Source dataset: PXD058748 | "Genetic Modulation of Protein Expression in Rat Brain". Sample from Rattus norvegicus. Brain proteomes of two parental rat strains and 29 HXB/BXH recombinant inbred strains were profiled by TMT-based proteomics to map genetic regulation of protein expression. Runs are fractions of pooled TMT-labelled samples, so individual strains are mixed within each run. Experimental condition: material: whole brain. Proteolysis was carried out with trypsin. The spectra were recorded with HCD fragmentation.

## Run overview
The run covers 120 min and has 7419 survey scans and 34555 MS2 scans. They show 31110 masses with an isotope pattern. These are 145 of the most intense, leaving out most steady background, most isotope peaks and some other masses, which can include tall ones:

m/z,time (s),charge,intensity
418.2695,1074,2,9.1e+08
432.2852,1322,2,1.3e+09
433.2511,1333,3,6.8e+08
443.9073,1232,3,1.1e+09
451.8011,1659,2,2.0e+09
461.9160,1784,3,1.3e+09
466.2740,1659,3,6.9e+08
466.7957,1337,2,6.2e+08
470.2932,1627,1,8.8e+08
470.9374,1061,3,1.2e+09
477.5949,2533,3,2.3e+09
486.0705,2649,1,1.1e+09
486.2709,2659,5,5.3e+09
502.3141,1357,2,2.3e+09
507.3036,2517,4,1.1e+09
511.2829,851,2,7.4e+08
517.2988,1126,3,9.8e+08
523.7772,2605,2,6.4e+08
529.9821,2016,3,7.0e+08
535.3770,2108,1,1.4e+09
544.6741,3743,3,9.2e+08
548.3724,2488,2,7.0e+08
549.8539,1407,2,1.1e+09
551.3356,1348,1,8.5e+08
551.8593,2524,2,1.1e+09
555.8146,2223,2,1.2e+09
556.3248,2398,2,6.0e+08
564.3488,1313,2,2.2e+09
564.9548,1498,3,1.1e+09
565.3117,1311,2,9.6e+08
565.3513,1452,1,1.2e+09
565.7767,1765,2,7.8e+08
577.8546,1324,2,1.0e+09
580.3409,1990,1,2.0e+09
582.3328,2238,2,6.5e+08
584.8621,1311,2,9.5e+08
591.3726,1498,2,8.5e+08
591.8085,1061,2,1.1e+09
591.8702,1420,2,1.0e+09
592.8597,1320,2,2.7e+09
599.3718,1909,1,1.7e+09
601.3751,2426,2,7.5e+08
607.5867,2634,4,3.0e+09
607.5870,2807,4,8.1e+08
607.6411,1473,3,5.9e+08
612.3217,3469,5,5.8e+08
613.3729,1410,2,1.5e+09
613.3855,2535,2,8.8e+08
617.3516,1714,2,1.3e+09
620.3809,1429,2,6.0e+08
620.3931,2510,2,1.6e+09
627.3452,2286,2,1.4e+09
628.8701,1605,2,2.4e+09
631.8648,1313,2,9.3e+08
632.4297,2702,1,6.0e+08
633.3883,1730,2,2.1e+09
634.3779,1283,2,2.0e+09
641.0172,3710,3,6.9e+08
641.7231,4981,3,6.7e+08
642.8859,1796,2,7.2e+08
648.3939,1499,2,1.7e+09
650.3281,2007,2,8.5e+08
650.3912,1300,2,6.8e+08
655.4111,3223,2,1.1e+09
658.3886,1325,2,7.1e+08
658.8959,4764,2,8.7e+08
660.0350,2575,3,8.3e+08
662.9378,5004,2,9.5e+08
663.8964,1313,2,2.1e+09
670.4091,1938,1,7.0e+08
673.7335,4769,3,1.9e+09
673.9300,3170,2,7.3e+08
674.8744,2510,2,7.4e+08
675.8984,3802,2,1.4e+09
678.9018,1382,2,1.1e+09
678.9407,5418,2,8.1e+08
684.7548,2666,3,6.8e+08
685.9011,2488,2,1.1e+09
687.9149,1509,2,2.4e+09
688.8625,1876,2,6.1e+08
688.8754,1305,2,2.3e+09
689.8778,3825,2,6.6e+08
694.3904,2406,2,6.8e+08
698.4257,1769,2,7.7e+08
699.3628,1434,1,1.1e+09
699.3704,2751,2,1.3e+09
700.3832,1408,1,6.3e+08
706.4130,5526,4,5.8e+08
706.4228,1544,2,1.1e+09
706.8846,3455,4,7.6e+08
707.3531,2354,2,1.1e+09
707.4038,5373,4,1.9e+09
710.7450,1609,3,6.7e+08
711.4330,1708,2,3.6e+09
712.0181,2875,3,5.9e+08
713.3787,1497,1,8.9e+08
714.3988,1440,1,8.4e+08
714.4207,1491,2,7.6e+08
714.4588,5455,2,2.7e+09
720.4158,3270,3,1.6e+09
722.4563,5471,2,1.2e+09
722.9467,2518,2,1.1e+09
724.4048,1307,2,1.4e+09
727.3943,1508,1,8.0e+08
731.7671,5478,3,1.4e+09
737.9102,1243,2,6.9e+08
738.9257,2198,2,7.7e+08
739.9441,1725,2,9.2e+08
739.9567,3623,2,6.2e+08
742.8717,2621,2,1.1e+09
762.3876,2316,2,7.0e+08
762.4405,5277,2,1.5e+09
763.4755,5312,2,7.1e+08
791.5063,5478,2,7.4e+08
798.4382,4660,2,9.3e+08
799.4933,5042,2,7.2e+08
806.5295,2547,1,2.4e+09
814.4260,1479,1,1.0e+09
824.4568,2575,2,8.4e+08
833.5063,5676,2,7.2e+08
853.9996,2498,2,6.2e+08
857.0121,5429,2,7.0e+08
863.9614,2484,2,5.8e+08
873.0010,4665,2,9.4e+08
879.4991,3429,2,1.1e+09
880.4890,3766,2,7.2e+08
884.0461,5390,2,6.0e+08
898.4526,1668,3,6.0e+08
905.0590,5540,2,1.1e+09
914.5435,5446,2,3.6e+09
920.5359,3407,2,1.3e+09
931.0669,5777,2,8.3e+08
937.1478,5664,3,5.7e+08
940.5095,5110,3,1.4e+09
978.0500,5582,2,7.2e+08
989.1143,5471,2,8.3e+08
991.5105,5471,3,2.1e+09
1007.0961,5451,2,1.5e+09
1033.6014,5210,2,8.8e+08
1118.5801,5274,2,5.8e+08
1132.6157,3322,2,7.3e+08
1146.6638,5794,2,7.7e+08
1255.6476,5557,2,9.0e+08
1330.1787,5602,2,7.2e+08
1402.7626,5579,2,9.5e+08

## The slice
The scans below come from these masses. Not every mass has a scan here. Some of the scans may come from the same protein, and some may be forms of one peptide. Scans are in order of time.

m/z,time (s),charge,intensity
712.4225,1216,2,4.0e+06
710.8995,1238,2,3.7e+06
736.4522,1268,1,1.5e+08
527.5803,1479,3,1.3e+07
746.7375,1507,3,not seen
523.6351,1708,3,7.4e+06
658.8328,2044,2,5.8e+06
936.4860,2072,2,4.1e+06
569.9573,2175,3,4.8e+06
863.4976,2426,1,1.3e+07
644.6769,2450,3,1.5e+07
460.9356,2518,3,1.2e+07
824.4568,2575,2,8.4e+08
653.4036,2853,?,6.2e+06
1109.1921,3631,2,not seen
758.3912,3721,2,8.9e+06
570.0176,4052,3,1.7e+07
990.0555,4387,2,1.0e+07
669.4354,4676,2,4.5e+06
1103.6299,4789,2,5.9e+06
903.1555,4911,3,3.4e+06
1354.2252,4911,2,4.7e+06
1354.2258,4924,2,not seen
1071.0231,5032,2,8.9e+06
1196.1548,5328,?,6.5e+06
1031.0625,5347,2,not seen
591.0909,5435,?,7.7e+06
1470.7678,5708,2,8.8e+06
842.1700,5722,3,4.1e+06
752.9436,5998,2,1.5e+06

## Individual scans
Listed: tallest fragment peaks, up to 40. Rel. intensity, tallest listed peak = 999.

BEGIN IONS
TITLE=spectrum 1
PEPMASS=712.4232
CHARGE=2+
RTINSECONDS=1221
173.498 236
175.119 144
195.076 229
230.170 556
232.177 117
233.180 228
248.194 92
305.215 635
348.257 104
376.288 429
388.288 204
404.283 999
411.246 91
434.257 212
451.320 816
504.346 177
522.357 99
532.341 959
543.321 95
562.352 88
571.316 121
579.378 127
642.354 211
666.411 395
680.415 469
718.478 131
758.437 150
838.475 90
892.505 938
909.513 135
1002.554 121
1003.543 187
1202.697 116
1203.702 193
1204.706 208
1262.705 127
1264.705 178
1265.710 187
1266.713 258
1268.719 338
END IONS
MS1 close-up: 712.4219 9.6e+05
Fragment annotation:
mz,ion
451.32,y_1
579.38,y_2
666.41,y_3
892.51,y_5
404.28,b_1
532.34,b_2
758.44,b_4
562.35,y_2-17
1002.55,y_6-18
1003.54,y_6-17
376.29,a_1
504.35,a_2
305.22,whole tag
Assignment: [+304.2071]-VQPESQK[+304.2071], 95%

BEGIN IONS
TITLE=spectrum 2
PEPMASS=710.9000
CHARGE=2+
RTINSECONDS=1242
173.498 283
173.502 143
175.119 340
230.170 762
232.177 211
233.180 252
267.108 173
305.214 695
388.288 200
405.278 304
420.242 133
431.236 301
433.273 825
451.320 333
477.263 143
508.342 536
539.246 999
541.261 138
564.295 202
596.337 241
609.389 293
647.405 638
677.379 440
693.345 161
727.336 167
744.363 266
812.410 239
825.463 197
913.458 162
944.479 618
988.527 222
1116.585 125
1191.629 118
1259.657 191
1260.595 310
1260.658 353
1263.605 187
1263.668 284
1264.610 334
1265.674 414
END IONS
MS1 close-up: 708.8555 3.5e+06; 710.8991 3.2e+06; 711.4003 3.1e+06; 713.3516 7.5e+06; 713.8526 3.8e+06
Fragment annotation:
mz,ion
451.32,y_1
508.34,y_2
609.39,y_3
825.46,y_5
988.53,y_6
433.27,b_1
596.34,b_2
812.41,b_4
913.46,b_5
405.28,a_1
305.21,whole tag
Assignment: [+304.2071]-QYDTTGK[+304.2071], 95%

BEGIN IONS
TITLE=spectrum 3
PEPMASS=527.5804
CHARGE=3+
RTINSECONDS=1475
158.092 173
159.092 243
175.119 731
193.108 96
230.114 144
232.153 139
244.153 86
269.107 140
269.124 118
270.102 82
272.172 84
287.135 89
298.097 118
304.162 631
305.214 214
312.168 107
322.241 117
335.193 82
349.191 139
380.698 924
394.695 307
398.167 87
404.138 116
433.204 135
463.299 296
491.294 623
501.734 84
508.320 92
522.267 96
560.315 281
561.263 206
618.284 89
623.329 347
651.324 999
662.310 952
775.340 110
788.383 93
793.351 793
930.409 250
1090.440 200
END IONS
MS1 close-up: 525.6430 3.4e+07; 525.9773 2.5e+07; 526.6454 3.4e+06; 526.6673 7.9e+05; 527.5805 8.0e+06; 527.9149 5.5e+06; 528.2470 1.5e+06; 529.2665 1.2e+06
Fragment annotation:
mz,ion
175.12,y_1
304.16,y_2
433.20,y_3
561.26,y_4
662.31,y_5
793.35,y_6
930.41,y_7
1090.44,y_8
491.29,b_1
651.32,b_2
788.38,b_3
394.70,b_3^2
158.09,y_1-17
287.14,y_2-17
775.34,y_6-18
501.73,b_5-18^2
463.30,a_1
623.33,a_2
230.11,TQ internal
269.11,HM internal
270.10,C[+57.0215]H-28 internal
298.10,C[+57.0215]H internal
159.09,immonium W
305.21,whole tag
Assignment: [+304.2071]-WC[+57.0215]HMTQEER, 99%

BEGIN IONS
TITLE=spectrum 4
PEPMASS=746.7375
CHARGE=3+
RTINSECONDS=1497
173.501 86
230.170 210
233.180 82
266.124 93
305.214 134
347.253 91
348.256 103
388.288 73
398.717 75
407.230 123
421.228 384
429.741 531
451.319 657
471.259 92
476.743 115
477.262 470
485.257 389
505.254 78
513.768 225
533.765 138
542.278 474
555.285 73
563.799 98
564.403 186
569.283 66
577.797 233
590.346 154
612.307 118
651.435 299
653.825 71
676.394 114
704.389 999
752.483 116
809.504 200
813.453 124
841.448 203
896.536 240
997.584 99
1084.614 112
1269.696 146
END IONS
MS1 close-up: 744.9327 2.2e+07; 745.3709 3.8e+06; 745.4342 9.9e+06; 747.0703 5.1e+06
Fragment annotation:
mz,ion
451.32,y_1
564.40,y_2
651.44,y_3
752.48,y_4
809.50,y_5
896.54,y_6
997.58,y_7
1084.61,y_8
1269.70,y_11
477.26,b_2
590.35,b_3
704.39,b_4
841.45,b_5
421.23,b_5^2
485.26,b_6^2
513.77,b_7^2
542.28,b_8^2
577.80,b_9^2
476.74,b_6-17^2
505.25,b_7-17^2
533.77,b_8-17^2
569.28,b_9-17^2
612.31,b_10-18^2
676.39,a_4
813.45,a_5
266.12,HQ internal
305.21,whole tag
Assignment: [+304.2071]-GDLNHQGGASTSGTSLK[+304.2071], 99%

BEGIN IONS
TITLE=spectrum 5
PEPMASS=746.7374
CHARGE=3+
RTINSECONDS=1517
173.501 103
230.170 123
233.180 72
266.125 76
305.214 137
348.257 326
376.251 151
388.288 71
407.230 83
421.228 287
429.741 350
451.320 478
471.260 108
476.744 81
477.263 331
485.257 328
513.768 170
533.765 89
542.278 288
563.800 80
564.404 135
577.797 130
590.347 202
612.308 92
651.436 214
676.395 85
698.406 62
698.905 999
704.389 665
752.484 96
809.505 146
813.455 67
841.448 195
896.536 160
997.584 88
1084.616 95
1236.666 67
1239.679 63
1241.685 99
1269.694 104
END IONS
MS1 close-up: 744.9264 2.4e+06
Same precursor as scan 4 and at about the same time. Shared peaks include that scan's y_2, y_3, y_4, y_5, y_6, y_7, y_8 and y_11.
Fragment annotation:
mz,ion
451.32,y_1
564.40,y_2
651.44,y_3
752.48,y_4
809.51,y_5
896.54,y_6
997.58,y_7
1084.62,y_8
1269.69,y_11
477.26,b_2
590.35,b_3
704.39,b_4
841.45,b_5
421.23,b_5^2
485.26,b_6^2
513.77,b_7^2
542.28,b_8^2
577.80,b_9^2
476.74,b_6-17^2
533.77,b_8-17^2
612.31,b_10-18^2
676.40,a_4
813.46,a_5
266.13,HQ internal
305.21,whole tag
Assignment: [+304.2071]-GDLNHQGGASTSGTSLK[+304.2071], 99%

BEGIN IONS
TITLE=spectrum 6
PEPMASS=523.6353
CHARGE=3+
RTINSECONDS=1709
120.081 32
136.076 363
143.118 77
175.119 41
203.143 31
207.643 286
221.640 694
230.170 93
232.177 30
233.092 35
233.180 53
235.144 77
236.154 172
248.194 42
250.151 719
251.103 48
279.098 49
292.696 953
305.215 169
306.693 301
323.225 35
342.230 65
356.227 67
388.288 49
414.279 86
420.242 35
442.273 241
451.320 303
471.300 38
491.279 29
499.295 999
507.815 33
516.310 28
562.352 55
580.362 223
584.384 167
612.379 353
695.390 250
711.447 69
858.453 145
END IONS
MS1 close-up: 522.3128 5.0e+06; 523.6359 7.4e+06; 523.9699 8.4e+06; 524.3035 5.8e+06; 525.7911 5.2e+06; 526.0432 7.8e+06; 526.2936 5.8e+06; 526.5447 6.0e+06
Fragment annotation:
mz,ion
451.32,y_1
580.36,y_2
695.39,y_3
858.45,y_4
442.27,b_1
221.64,b_1^2
499.30,b_2
250.15,b_2^2
612.38,b_3
306.69,b_3^2
711.45,b_4
356.23,b_4^2
562.35,y_2-18
414.28,a_1
471.30,a_2
584.38,a_3
251.10,YD-28 internal
279.10,YD internal
136.08,immonium Y
305.22,whole tag
Assignment: [+304.2071]-HGIVYDEK[+304.2071], 99%

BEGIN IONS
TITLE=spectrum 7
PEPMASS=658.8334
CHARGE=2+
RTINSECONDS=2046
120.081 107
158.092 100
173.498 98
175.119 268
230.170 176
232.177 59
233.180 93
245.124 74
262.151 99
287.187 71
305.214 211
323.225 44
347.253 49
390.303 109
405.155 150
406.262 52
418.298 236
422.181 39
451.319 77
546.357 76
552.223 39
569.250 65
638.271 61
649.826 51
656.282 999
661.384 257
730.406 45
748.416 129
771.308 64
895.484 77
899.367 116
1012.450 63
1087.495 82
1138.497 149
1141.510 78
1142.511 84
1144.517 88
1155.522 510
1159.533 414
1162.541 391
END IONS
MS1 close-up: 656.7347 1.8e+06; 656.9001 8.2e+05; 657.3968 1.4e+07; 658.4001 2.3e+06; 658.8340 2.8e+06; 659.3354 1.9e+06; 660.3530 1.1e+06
Fragment annotation:
mz,ion
175.12,y_1
262.15,y_2
422.18,y_3
569.25,y_4
656.28,y_5
771.31,y_6
899.37,y_7
418.30,b_1
546.36,b_2
661.38,b_3
748.42,b_4
895.48,b_5
158.09,y_1-17
245.12,y_2-17
405.16,y_3-17
552.22,y_4-17
638.27,y_5-18
730.41,b_4-18
390.30,a_1
649.83,parent-18^2
120.08,immonium F
305.21,whole tag
Assignment: [+304.2071]-LQDSFC[+57.0215]SR, 99%

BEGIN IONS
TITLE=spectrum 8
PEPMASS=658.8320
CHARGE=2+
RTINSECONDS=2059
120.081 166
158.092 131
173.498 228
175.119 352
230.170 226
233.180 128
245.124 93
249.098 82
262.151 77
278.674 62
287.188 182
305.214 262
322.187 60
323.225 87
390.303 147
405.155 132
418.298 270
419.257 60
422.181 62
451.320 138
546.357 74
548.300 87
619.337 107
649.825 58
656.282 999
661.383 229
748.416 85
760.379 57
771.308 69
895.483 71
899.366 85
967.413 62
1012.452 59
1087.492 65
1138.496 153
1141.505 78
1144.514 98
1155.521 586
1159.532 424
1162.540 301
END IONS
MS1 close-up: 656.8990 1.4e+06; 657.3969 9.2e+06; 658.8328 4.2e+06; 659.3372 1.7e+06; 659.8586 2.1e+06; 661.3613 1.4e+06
Same precursor as scan 7 and at about the same time. Recurring here: scan 7's b_4, b_5, y_1, y_2, y_3, y_5, y_6 and y_7.
Fragment annotation:
mz,ion
175.12,y_1
262.15,y_2
422.18,y_3
656.28,y_5
771.31,y_6
899.37,y_7
418.30,b_1
546.36,b_2
661.38,b_3
748.42,b_4
895.48,b_5
158.09,y_1-17
245.12,y_2-17
405.16,y_3-17
390.30,a_1
649.83,parent-18^2
120.08,immonium F
305.21,whole tag
Assignment: [+304.2071]-LQDSFC[+57.0215]SR, 99%

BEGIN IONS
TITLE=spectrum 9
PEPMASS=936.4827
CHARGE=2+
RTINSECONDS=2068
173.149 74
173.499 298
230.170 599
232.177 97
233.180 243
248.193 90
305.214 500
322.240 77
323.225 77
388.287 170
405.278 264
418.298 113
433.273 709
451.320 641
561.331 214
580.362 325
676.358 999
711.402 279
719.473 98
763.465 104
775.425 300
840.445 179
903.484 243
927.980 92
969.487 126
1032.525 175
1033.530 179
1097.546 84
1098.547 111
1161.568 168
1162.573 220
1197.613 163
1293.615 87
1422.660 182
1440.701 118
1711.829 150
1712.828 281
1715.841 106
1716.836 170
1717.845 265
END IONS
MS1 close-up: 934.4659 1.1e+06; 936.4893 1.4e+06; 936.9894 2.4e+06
Fragment annotation:
mz,ion
451.32,y_1
580.36,y_2
711.40,y_3
840.45,y_4
969.49,y_5
1097.55,y_6
433.27,b_1
561.33,b_2
676.36,b_3
775.43,b_4
903.48,b_5
1032.53,b_6
1161.57,b_7
1422.66,y_9-17
405.28,a_1
927.98,parent-17^2
305.21,whole tag
1033.53,b_6 13C
1098.55,y_6 13C
1162.57,b_7 13C
Assignment: [+304.2071]-QQDVQEEMEK[+304.2071], 99%

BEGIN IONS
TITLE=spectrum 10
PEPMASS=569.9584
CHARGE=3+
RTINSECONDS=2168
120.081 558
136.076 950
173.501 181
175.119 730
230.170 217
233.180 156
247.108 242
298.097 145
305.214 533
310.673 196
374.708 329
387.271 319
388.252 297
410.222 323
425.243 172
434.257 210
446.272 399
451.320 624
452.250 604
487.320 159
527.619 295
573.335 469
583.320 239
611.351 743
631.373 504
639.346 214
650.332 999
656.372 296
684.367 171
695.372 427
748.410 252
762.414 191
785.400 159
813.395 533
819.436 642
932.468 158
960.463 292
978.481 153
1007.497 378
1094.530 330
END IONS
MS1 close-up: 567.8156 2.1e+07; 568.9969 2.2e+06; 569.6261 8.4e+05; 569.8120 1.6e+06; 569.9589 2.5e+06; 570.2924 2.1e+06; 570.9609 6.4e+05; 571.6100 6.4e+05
Fragment annotation:
mz,ion
451.32,y_1
611.35,y_2
748.41,y_3
374.71,y_3^2
650.33,b_3
813.40,b_4
960.46,b_5
785.40,a_4
932.47,a_5
120.08,immonium F
136.08,immonium Y
305.21,whole tag
Assignment: [+304.2071]-TEDYFHC[+57.0215]K[+304.2071], 98%

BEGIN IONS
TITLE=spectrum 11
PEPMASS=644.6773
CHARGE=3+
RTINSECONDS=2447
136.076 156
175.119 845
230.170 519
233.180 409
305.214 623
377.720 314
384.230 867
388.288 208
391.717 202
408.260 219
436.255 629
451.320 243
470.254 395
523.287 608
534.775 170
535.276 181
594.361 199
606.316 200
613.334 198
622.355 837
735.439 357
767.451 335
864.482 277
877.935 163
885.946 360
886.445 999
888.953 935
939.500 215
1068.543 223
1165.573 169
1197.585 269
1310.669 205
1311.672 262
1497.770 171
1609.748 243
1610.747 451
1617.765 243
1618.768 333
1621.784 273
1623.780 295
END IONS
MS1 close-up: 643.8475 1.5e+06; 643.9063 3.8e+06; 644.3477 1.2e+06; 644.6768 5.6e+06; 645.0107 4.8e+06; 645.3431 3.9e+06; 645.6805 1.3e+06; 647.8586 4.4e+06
Fragment annotation:
mz,ion
175.12,y_1
767.45,y_3
384.23,y_3^2
939.50,y_5
470.25,y_5^2
1068.54,y_6
534.78,y_6^2
1197.59,y_7
1310.67,y_8
436.26,b_1
523.29,b_2
622.36,b_3
735.44,b_4
864.48,b_5
1165.57,b_8
408.26,a_1
594.36,a_3
305.21,whole tag
535.28,y_6^2 13C
1311.67,y_8 13C
Assignment: [+304.2071]-MSVIEEGDC[+57.0215]K[+304.2071]R, 99%

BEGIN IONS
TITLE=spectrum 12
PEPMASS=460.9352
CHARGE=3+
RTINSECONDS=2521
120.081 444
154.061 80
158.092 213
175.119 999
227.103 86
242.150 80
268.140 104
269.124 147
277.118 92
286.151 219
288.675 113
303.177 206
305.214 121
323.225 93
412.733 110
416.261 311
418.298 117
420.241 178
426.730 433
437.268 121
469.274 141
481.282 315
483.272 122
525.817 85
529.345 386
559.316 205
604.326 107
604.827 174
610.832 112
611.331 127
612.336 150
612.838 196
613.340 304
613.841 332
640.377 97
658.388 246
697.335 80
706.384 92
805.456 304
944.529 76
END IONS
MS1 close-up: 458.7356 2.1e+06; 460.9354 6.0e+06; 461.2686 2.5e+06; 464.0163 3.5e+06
Fragment annotation:
mz,ion
175.12,y_1
303.18,y_2
416.26,y_3
529.35,y_4
658.39,y_5
805.46,y_6
481.28,y_7^2
420.24,b_1
288.68,b_2^2
426.73,b_4^2
483.27,b_5^2
158.09,y_1-17
286.15,y_2-17
640.38,y_5-18
944.53,y_7-17
559.32,b_2-17
706.38,b_3-17
242.15,LQ internal
277.12,FE internal
120.08,immonium F
305.21,whole tag
Assignment: [+304.2071]-DRFELLQR, 99%

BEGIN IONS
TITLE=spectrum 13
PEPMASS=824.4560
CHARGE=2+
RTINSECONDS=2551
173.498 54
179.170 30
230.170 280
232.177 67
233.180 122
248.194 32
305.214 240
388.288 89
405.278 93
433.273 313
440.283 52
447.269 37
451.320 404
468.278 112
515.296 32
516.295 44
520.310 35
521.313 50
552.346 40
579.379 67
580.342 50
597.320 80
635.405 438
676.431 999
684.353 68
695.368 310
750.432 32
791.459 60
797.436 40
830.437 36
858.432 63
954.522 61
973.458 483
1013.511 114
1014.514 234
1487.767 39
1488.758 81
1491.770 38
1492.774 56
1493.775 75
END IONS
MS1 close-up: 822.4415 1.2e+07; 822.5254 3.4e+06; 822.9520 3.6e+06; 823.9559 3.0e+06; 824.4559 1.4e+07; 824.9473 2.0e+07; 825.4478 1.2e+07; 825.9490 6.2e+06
Fragment annotation:
mz,ion
451.32,y_1
635.41,y_3
750.43,y_4
468.28,b_1
597.32,b_2
684.35,b_3
797.44,b_4
1013.51,b_6
440.28,a_1
305.21,whole tag
Assignment: [+304.2071]-YESLTDPSK[+304.2071], 99%

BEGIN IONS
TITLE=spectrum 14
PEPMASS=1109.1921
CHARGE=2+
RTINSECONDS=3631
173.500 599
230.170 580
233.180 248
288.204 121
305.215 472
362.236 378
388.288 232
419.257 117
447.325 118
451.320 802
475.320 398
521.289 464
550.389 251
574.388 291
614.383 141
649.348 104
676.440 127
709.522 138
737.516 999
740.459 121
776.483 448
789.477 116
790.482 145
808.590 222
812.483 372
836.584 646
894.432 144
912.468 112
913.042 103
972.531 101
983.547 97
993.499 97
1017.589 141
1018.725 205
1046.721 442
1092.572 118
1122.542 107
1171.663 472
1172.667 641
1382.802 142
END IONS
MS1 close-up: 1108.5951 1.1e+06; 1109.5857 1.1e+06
Fragment annotation:
mz,ion
451.32,y_1
550.39,y_2
776.48,y_4
1017.59,y_7
1171.66,y_9
737.52,b_1
836.58,b_2
1046.72,b_4
709.52,a_1
808.59,a_2
1018.73,a_4
305.22,whole tag
1172.67,y_9 13C
Assignment: [+304.2071]-K[+304.2071]VPLPGPGSPEVK[+304.2071], 99%

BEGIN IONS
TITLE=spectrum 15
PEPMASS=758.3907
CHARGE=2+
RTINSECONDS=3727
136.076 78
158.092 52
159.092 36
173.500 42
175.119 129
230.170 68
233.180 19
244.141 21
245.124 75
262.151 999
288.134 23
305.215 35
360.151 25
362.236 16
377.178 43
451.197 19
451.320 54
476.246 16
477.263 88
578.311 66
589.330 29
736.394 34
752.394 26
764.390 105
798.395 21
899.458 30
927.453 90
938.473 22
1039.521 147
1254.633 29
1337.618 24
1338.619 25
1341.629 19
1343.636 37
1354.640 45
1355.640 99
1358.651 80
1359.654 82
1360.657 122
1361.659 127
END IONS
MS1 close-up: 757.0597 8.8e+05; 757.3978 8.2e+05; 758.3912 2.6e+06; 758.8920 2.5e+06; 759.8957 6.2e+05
Fragment annotation:
mz,ion
175.12,y_1
262.15,y_2
377.18,y_3
476.25,y_4
589.33,y_5
752.39,y_6
938.47,y_7
1039.52,y_8
362.24,b_1
477.26,b_2
578.31,b_3
764.39,b_4
927.45,b_5
1254.63,b_8
158.09,y_1-17
244.14,y_2-18
245.12,y_2-17
360.15,y_3-17
736.39,a_4
899.46,a_5
288.13,TW internal
451.20,TWY internal
136.08,immonium Y
159.09,immonium W
305.22,whole tag
Assignment: [+304.2071]-GDTWYLVDSR, 99%

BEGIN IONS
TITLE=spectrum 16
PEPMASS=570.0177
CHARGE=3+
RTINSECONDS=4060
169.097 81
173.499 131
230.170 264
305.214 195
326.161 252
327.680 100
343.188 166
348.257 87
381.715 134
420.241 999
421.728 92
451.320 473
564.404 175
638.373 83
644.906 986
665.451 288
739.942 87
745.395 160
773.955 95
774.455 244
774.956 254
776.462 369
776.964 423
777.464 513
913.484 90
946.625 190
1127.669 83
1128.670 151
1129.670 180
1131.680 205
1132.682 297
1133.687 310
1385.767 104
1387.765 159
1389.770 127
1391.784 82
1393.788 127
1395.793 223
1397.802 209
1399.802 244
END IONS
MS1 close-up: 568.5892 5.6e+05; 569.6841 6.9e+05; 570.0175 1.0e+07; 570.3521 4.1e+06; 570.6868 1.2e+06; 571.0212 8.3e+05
Fragment annotation:
mz,ion
451.32,y_1
564.40,y_2
665.45,y_3
946.63,y_6
644.91,y_8^2
420.24,b_1
381.72,b_3^2
745.40,b_3-17
421.73,b_4-17^2
913.48,b_5-17
305.21,whole tag
Assignment: [+304.2071]-DWRPAITIK[+304.2071], 99%

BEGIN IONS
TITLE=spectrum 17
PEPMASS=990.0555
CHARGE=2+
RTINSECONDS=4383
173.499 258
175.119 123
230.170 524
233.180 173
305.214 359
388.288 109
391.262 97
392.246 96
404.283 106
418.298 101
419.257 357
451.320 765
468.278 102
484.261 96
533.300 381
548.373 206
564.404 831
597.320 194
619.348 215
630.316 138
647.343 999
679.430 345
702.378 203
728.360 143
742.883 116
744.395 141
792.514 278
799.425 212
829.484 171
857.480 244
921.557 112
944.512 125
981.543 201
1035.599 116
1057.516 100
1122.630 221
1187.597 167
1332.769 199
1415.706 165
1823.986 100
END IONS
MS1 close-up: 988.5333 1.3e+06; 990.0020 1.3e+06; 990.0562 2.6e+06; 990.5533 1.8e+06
Fragment annotation:
mz,ion
451.32,y_1
564.40,y_2
679.43,y_3
792.51,y_4
921.56,y_5
1035.60,y_6
1122.63,y_7
1332.77,y_9
419.26,b_1
533.30,b_2
647.34,b_3
744.40,b_4
857.48,b_5
944.51,b_6
1187.60,b_8
1415.71,b_10
630.32,b_3-17
391.26,a_1
619.35,a_3
829.48,a_5
981.54,parent-17^2
305.21,whole tag
Assignment: [+304.2071]-NNNPLSNELDLK[+304.2071], 99%

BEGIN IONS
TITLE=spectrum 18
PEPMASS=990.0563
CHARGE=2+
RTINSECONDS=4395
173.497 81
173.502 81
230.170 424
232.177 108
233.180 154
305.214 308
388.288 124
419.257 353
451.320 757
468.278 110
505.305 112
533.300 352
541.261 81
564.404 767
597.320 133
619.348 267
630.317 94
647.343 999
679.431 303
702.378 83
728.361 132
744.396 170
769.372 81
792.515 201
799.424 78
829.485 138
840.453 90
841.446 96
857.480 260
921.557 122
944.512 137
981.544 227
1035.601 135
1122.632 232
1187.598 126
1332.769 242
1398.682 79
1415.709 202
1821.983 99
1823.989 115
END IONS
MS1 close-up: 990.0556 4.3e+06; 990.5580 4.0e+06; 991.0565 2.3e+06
Same precursor as scan 17 and at about the same time. Recurring here: scan 17's y_1, y_2, y_3, y_4, y_5, y_6, y_7 and y_9.
Fragment annotation:
mz,ion
451.32,y_1
564.40,y_2
679.43,y_3
792.52,y_4
921.56,y_5
1035.60,y_6
1122.63,y_7
1332.77,y_9
419.26,b_1
533.30,b_2
647.34,b_3
744.40,b_4
857.48,b_5
944.51,b_6
1187.60,b_8
1415.71,b_10
630.32,b_3-17
840.45,b_5-17
1398.68,b_10-17
505.31,a_2
619.35,a_3
829.49,a_5
981.54,parent-17^2
541.26,PLSNE internal
305.21,whole tag
Assignment: [+304.2071]-NNNPLSNELDLK[+304.2071], 99%

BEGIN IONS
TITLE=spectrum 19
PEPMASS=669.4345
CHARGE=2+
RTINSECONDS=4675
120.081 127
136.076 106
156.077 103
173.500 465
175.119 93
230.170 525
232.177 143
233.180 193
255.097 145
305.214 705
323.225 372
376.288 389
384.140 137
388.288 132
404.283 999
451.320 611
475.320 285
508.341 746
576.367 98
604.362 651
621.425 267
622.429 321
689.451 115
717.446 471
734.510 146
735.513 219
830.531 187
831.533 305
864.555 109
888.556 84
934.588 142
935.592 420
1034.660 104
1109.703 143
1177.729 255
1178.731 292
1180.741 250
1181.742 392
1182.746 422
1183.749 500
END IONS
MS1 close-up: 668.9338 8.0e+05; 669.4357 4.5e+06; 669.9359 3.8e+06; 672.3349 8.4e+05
Fragment annotation:
mz,ion
451.32,y_1
508.34,y_2
621.43,y_3
734.51,y_4
934.59,y_6
404.28,b_1
475.32,b_2
604.36,b_3
717.45,b_4
830.53,b_5
376.29,a_1
576.37,a_3
689.45,a_4
305.21,whole tag
Assignment: [+304.2071]-VAELLGK[+304.2071], 99%

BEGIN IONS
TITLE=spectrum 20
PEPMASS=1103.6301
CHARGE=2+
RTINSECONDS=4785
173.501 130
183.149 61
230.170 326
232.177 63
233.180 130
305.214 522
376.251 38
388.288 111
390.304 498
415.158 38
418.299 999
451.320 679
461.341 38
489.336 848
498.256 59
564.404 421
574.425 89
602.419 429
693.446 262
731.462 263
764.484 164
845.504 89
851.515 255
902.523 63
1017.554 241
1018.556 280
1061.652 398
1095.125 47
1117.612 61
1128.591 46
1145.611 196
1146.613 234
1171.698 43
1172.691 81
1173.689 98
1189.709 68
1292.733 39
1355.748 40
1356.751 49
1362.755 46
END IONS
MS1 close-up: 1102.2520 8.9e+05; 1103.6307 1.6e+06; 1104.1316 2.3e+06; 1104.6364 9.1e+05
Fragment annotation:
mz,ion
451.32,y_1
564.40,y_2
693.45,y_3
764.48,y_4
851.52,y_5
1061.65,y_7
1189.71,y_8
418.30,b_1
489.34,b_2
602.42,b_3
731.46,b_4
845.50,b_5
902.52,b_6
1017.55,b_7
1145.61,b_8
1355.75,b_10
1171.70,y_8-18
1172.69,y_8-17
1128.59,b_8-17
390.30,a_1
461.34,a_2
574.43,a_3
1117.61,a_8
1095.13,parent-17^2
415.16,NGDQ internal
498.26,PLSAE internal
305.21,whole tag
1018.56,b_7 13C
1146.61,b_8 13C
1173.69,y_8-17 13C
1356.75,b_10 13C
Assignment: [+304.2071]-IAIENGDQPLSAELK[+304.2071], 99%

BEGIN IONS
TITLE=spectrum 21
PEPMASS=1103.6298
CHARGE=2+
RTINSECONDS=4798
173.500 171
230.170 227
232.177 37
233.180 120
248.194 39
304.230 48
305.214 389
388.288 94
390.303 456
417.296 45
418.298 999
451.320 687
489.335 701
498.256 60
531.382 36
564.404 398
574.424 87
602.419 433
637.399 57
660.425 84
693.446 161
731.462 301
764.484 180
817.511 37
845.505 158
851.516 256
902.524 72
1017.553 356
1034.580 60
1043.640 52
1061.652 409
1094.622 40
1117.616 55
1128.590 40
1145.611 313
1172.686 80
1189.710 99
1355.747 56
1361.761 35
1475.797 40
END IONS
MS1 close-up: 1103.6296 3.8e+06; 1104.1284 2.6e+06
Same precursor as scan 20 and at about the same time. The peaks in common include that scan's b_10, y_1, y_2, y_3, y_4, y_5, y_7 and y_8.
Fragment annotation:
mz,ion
451.32,y_1
564.40,y_2
693.45,y_3
764.48,y_4
851.52,y_5
1061.65,y_7
1189.71,y_8
1361.76,y_10
1475.80,y_11
418.30,b_1
489.34,b_2
602.42,b_3
731.46,b_4
845.51,b_5
902.52,b_6
1017.55,b_7
1145.61,b_8
1355.75,b_10
1043.64,y_7-18
1172.69,y_8-17
1128.59,b_8-17
390.30,a_1
574.42,a_3
817.51,a_5
1117.62,a_8
1094.62,parent-18^2
498.26,PLSAE internal
305.21,whole tag
Assignment: [+304.2071]-IAIENGDQPLSAELK[+304.2071], 99%

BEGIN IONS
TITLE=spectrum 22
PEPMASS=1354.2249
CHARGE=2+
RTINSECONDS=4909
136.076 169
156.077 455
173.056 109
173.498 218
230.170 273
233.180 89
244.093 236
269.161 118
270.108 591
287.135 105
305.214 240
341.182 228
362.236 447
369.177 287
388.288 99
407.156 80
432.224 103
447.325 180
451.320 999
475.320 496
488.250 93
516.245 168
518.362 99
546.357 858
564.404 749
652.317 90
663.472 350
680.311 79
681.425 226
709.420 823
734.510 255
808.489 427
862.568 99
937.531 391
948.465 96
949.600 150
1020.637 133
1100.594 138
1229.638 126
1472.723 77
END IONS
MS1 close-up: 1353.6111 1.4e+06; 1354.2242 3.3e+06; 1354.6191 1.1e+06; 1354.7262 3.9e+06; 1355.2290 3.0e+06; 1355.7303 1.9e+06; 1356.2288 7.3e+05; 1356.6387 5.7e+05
Fragment annotation:
mz,ion
451.32,y_1
564.40,y_2
663.47,y_3
734.51,y_4
862.57,y_5
949.60,y_6
1020.64,y_7
362.24,b_1
475.32,b_2
546.36,b_3
709.42,b_4
808.49,b_5
937.53,b_6
1100.59,b_7
1229.64,b_8
1472.72,b_10
447.33,a_2
518.36,a_3
681.43,a_4
244.09,EN internal
287.14,SQA internal
407.16,YEN internal
136.08,immonium Y
305.21,whole tag
Assignment: [+304.2071]-GLAYVEYENESQASQAVLK[+304.2071], 99%

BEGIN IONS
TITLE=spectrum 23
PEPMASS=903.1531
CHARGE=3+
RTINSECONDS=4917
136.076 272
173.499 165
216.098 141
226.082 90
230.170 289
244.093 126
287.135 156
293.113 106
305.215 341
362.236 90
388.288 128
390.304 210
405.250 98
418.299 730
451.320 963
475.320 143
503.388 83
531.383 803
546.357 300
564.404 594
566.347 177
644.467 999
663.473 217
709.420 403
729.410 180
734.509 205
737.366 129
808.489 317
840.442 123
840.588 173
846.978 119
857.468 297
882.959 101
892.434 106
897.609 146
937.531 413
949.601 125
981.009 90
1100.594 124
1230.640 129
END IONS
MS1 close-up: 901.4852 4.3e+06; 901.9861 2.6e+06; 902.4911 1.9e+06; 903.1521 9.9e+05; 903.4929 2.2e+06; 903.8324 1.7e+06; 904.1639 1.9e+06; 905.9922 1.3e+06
The same neutral mass as scan 22, in a different charge state and at about the same time. The peaks in common include scan 22's b_5, b_6, b_7, y_1, y_2, y_3, y_4 and y_6.
Fragment annotation:
mz,ion
451.32,y_1
564.40,y_2
663.47,y_3
734.51,y_4
949.60,y_6
362.24,b_1
475.32,b_2
546.36,b_3
709.42,b_4
808.49,b_5
937.53,b_6
1100.59,b_7
216.10,SQ internal
226.08,EN-18 internal
244.09,EN internal
287.14,SQA internal
293.11,EY internal
136.08,immonium Y
305.22,whole tag
Assignment: [+304.2071]-GLAYVEYENESQASQAVLK[+304.2071], 99%

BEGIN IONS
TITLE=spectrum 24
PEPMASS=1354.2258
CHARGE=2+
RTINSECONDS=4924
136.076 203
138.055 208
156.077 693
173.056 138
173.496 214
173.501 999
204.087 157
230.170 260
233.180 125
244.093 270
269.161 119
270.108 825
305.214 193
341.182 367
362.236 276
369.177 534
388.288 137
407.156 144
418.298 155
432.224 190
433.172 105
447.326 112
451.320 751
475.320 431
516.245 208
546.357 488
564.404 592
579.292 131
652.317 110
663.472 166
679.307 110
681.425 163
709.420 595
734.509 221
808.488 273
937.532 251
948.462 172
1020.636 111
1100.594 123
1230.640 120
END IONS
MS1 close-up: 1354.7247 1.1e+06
The same neutral mass as scan 23, at another charge and at about the same time. Shared peaks include scan 23's b_4, b_5, b_6, b_7, y_1, y_2, y_3 and y_4.
Fragment annotation:
mz,ion
451.32,y_1
564.40,y_2
663.47,y_3
734.51,y_4
1020.64,y_7
362.24,b_1
475.32,b_2
546.36,b_3
709.42,b_4
808.49,b_5
937.53,b_6
1100.59,b_7
447.33,a_2
681.43,a_4
244.09,EN internal
407.16,YEN internal
136.08,immonium Y
305.21,whole tag
Assignment: [+304.2071]-GLAYVEYENESQASQAVLK[+304.2071], 99%

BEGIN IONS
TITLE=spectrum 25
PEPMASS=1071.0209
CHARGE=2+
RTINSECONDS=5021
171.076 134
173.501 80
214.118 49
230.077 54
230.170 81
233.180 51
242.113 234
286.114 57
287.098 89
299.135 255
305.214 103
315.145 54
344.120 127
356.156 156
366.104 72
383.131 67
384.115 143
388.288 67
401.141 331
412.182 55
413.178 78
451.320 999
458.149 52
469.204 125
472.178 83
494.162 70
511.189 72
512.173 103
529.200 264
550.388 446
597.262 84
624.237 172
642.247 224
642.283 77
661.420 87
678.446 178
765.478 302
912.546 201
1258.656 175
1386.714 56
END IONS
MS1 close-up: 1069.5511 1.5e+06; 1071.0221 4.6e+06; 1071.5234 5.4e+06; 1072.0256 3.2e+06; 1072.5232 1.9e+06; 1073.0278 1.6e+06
Fragment annotation:
mz,ion
451.32,y_1
550.39,y_2
678.45,y_3
765.48,y_4
912.55,y_5
1258.66,y_7
1386.71,y_8
171.08,b_2
242.11,b_3
299.14,b_4
356.16,b_5
413.18,b_6
642.25,b_8
661.42,y_3-17
624.24,b_8-18
214.12,a_3
230.08,ND internal
286.11,GGGN internal
287.10,GND internal
315.15,QW internal
344.12,GGND internal
305.21,whole tag
Assignment: [+42.0106]-AGAGGGNDIQWC[+57.0215]FSQVK[+304.2071], 99%

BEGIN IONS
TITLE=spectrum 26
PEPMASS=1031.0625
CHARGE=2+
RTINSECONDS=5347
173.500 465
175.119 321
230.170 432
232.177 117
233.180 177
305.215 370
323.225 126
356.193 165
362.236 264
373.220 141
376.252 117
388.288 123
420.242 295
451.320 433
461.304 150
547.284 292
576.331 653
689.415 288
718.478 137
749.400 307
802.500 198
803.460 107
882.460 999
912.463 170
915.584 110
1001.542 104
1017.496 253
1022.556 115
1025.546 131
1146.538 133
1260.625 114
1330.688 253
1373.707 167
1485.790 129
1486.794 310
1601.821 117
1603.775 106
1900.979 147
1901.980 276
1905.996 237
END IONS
Fragment annotation:
mz,ion
175.12,y_1
373.22,y_3
547.28,y_5
1017.50,y_10
1146.54,y_11
1485.79,y_14
362.24,b_1
461.30,b_2
576.33,b_3
689.42,b_4
802.50,b_5
915.58,b_6
356.19,y_3-17
1022.56,parent-17^2
305.22,whole tag
Assignment: [+304.2071]-GVDLLLEGVQGESSPTR, 99%

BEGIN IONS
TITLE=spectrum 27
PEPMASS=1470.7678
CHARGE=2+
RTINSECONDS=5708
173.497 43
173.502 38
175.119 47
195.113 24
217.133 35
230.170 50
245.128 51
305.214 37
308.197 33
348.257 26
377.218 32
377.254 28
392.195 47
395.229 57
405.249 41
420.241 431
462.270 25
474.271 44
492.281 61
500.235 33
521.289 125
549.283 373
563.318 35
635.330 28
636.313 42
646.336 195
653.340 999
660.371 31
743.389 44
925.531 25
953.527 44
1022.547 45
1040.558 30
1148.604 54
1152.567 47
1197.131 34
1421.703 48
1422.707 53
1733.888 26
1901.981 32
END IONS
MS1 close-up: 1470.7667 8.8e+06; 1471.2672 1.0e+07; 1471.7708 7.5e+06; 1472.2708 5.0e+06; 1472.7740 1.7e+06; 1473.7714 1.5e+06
Fragment annotation:
mz,ion
175.12,y_1
653.34,y_5
1152.57,y_10
1421.70,y_13
420.24,b_1
549.28,b_2
646.34,b_3
743.39,b_4
953.53,b_6
1040.56,b_7
392.20,y_3-17
635.33,y_5-18
636.31,y_5-17
1022.55,b_7-18
521.29,a_2
925.53,a_6
195.11,PP internal
217.13,PF-28 internal
245.13,PF internal
308.20,PPL internal
395.23,PPLS internal
405.25,PPPL internal
492.28,PPPLS internal
500.24,PSSLD internal
563.32,PPLSPA internal
305.21,whole tag
1422.71,y_13 13C
Assignment: [+304.2071]-DEPPPLSPAPLTPATPSSLDPFFSR, 90%

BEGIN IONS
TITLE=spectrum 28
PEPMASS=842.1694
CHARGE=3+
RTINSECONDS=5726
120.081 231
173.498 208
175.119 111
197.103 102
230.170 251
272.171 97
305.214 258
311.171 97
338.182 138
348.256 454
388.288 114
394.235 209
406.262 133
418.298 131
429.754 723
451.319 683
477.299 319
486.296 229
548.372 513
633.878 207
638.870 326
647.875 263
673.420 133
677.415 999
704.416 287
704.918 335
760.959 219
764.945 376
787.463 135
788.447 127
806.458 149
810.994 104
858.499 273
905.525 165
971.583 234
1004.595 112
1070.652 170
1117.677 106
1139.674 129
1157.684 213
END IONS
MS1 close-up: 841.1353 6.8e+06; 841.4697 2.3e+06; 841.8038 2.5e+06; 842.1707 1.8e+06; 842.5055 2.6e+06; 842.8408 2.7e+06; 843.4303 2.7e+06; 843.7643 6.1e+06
Fragment annotation:
mz,ion
451.32,y_1
677.42,y_3
806.46,y_4
905.53,y_5
1004.60,y_6
1117.68,y_7
406.26,b_1
477.30,b_2
673.42,b_4
787.46,b_5
858.50,b_6
971.58,b_7
1070.65,b_8
1157.68,b_9
647.88,b_10^2
704.42,b_11^2
760.96,b_12^2
788.45,y_4-18
1139.67,b_9-18
638.87,b_10-18^2
311.17,PVN internal
338.18,SHL internal
305.21,whole tag
704.92,b_11^2 13C
Assignment: [+304.2071]-TAPVNALVSHLLVVEPEK[+304.2071], 99%

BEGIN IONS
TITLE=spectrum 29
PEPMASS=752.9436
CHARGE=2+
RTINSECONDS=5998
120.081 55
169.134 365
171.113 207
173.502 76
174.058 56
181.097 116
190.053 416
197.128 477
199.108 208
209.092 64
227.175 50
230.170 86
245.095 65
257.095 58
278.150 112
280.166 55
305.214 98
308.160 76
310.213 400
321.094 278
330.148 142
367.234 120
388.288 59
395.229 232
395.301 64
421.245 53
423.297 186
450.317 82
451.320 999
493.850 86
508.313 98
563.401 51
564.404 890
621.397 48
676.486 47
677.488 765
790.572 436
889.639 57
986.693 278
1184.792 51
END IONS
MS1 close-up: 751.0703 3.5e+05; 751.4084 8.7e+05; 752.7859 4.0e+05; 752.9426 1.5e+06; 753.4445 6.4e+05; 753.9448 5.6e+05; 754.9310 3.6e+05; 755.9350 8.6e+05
Fragment annotation:
mz,ion
451.32,y_1
564.40,y_2
677.49,y_3
790.57,y_4
889.64,y_5
986.69,y_6
493.85,y_6^2
1184.79,y_8
190.05,b_1
321.09,b_2
257.10,b_2-64
169.13,PV-28 internal
171.11,PT-28 internal
181.10,PT-18 internal
197.13,PV internal
199.11,PT internal
227.18,IL internal
310.21,PVI internal
330.15,MPT internal
395.23,PTPV internal
423.30,PVIL internal
508.31,PTPVI internal
621.40,PTPVIL internal
305.21,whole tag
Assignment: [+42.0106]-M[+15.9949]MPTPVILLK[+304.2071], 80%; [+42.0106]-MM[+15.9949]PTPVILLK[+304.2071], 15%

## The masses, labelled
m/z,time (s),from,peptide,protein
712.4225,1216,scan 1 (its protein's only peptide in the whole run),[+304.2071]-VQPESQK[+304.2071],Slc18a2 (rests on one peptide)
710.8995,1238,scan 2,[+304.2071]-QYDTTGK[+304.2071],Aspscr1
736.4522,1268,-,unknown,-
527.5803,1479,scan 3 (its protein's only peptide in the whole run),[+304.2071]-WC[+57.0215]HMTQEER,SBF1/SBF2 domain-containing protein (A6IZL7) (rests on one peptide)
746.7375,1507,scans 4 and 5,[+304.2071]-GDLNHQGGASTSGTSLK[+304.2071],Aspscr1
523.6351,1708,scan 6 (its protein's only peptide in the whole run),[+304.2071]-HGIVYDEK[+304.2071],Cfhr1 (rests on one peptide)
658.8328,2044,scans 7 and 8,[+304.2071]-LQDSFC[+57.0215]SR,Aspscr1
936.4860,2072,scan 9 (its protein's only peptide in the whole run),[+304.2071]-QQDVQEEMEK[+304.2071],Ttc5 (rests on one peptide)
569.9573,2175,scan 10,[+304.2071]-TEDYFHC[+57.0215]K[+304.2071],Tdrd7
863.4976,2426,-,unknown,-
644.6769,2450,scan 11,[+304.2071]-MSVIEEGDC[+57.0215]K[+304.2071]R,Pygb
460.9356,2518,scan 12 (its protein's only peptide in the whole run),[+304.2071]-DRFELLQR,Map4k2 (rests on one peptide)
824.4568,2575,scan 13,[+304.2071]-YESLTDPSK[+304.2071],Hsp90aa1 (or a close relative)
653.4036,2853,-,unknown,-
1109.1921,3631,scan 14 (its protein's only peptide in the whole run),[+304.2071]-K[+304.2071]VPLPGPGSPEVK[+304.2071],Caskin1 (rests on one peptide)
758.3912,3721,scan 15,[+304.2071]-GDTWYLVDSR,Usp15
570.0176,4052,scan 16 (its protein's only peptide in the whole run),[+304.2071]-DWRPAITIK[+304.2071],Ube2i (rests on one peptide)
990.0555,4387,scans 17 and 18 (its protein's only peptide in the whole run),[+304.2071]-NNNPLSNELDLK[+304.2071],Tenm2 (rests on one peptide)
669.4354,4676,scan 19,[+304.2071]-VAELLGK[+304.2071],Tdrd7
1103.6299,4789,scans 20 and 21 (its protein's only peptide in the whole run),[+304.2071]-IAIENGDQPLSAELK[+304.2071],Sos1 (rests on one peptide)
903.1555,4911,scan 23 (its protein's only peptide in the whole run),[+304.2071]-GLAYVEYENESQASQAVLK[+304.2071],Sart3 (rests on one peptide)
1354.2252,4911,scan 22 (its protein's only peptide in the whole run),[+304.2071]-GLAYVEYENESQASQAVLK[+304.2071],Sart3 (rests on one peptide)
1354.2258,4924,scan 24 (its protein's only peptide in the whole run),[+304.2071]-GLAYVEYENESQASQAVLK[+304.2071],Sart3 (rests on one peptide)
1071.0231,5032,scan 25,[+42.0106]-AGAGGGNDIQWC[+57.0215]FSQVK[+304.2071],Ppp2r2a
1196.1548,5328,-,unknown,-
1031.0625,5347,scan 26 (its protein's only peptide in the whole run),[+304.2071]-GVDLLLEGVQGESSPTR,Rps6kc1 (rests on one peptide)
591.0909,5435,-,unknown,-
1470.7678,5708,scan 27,[+304.2071]-DEPPPLSPAPLTPATPSSLDPFFSR,Huwe1
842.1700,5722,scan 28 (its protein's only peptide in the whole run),[+304.2071]-TAPVNALVSHLLVVEPEK[+304.2071],Esrra (rests on one peptide)
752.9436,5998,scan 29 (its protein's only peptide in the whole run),[+42.0106]-M[+15.9949]MPTPVILLK[+304.2071] (site uncertain),Cct7 (rests on one peptide)

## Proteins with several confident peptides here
- Scans 2, 4, 5, 7 and 8: 3 peptides of Tether containing UBX domain for GLUT4 (Aspscr1, A6HLH6). These scans cover residues 104-111, 174-180 and 219-235 of its 575 residues.
- Scans 10 and 19: 2 peptides of Tudor domain-containing protein 7 (Tdrd7, Q9R1R4). These scans cover residues 360-366 and 701-708 of its 1113 residues.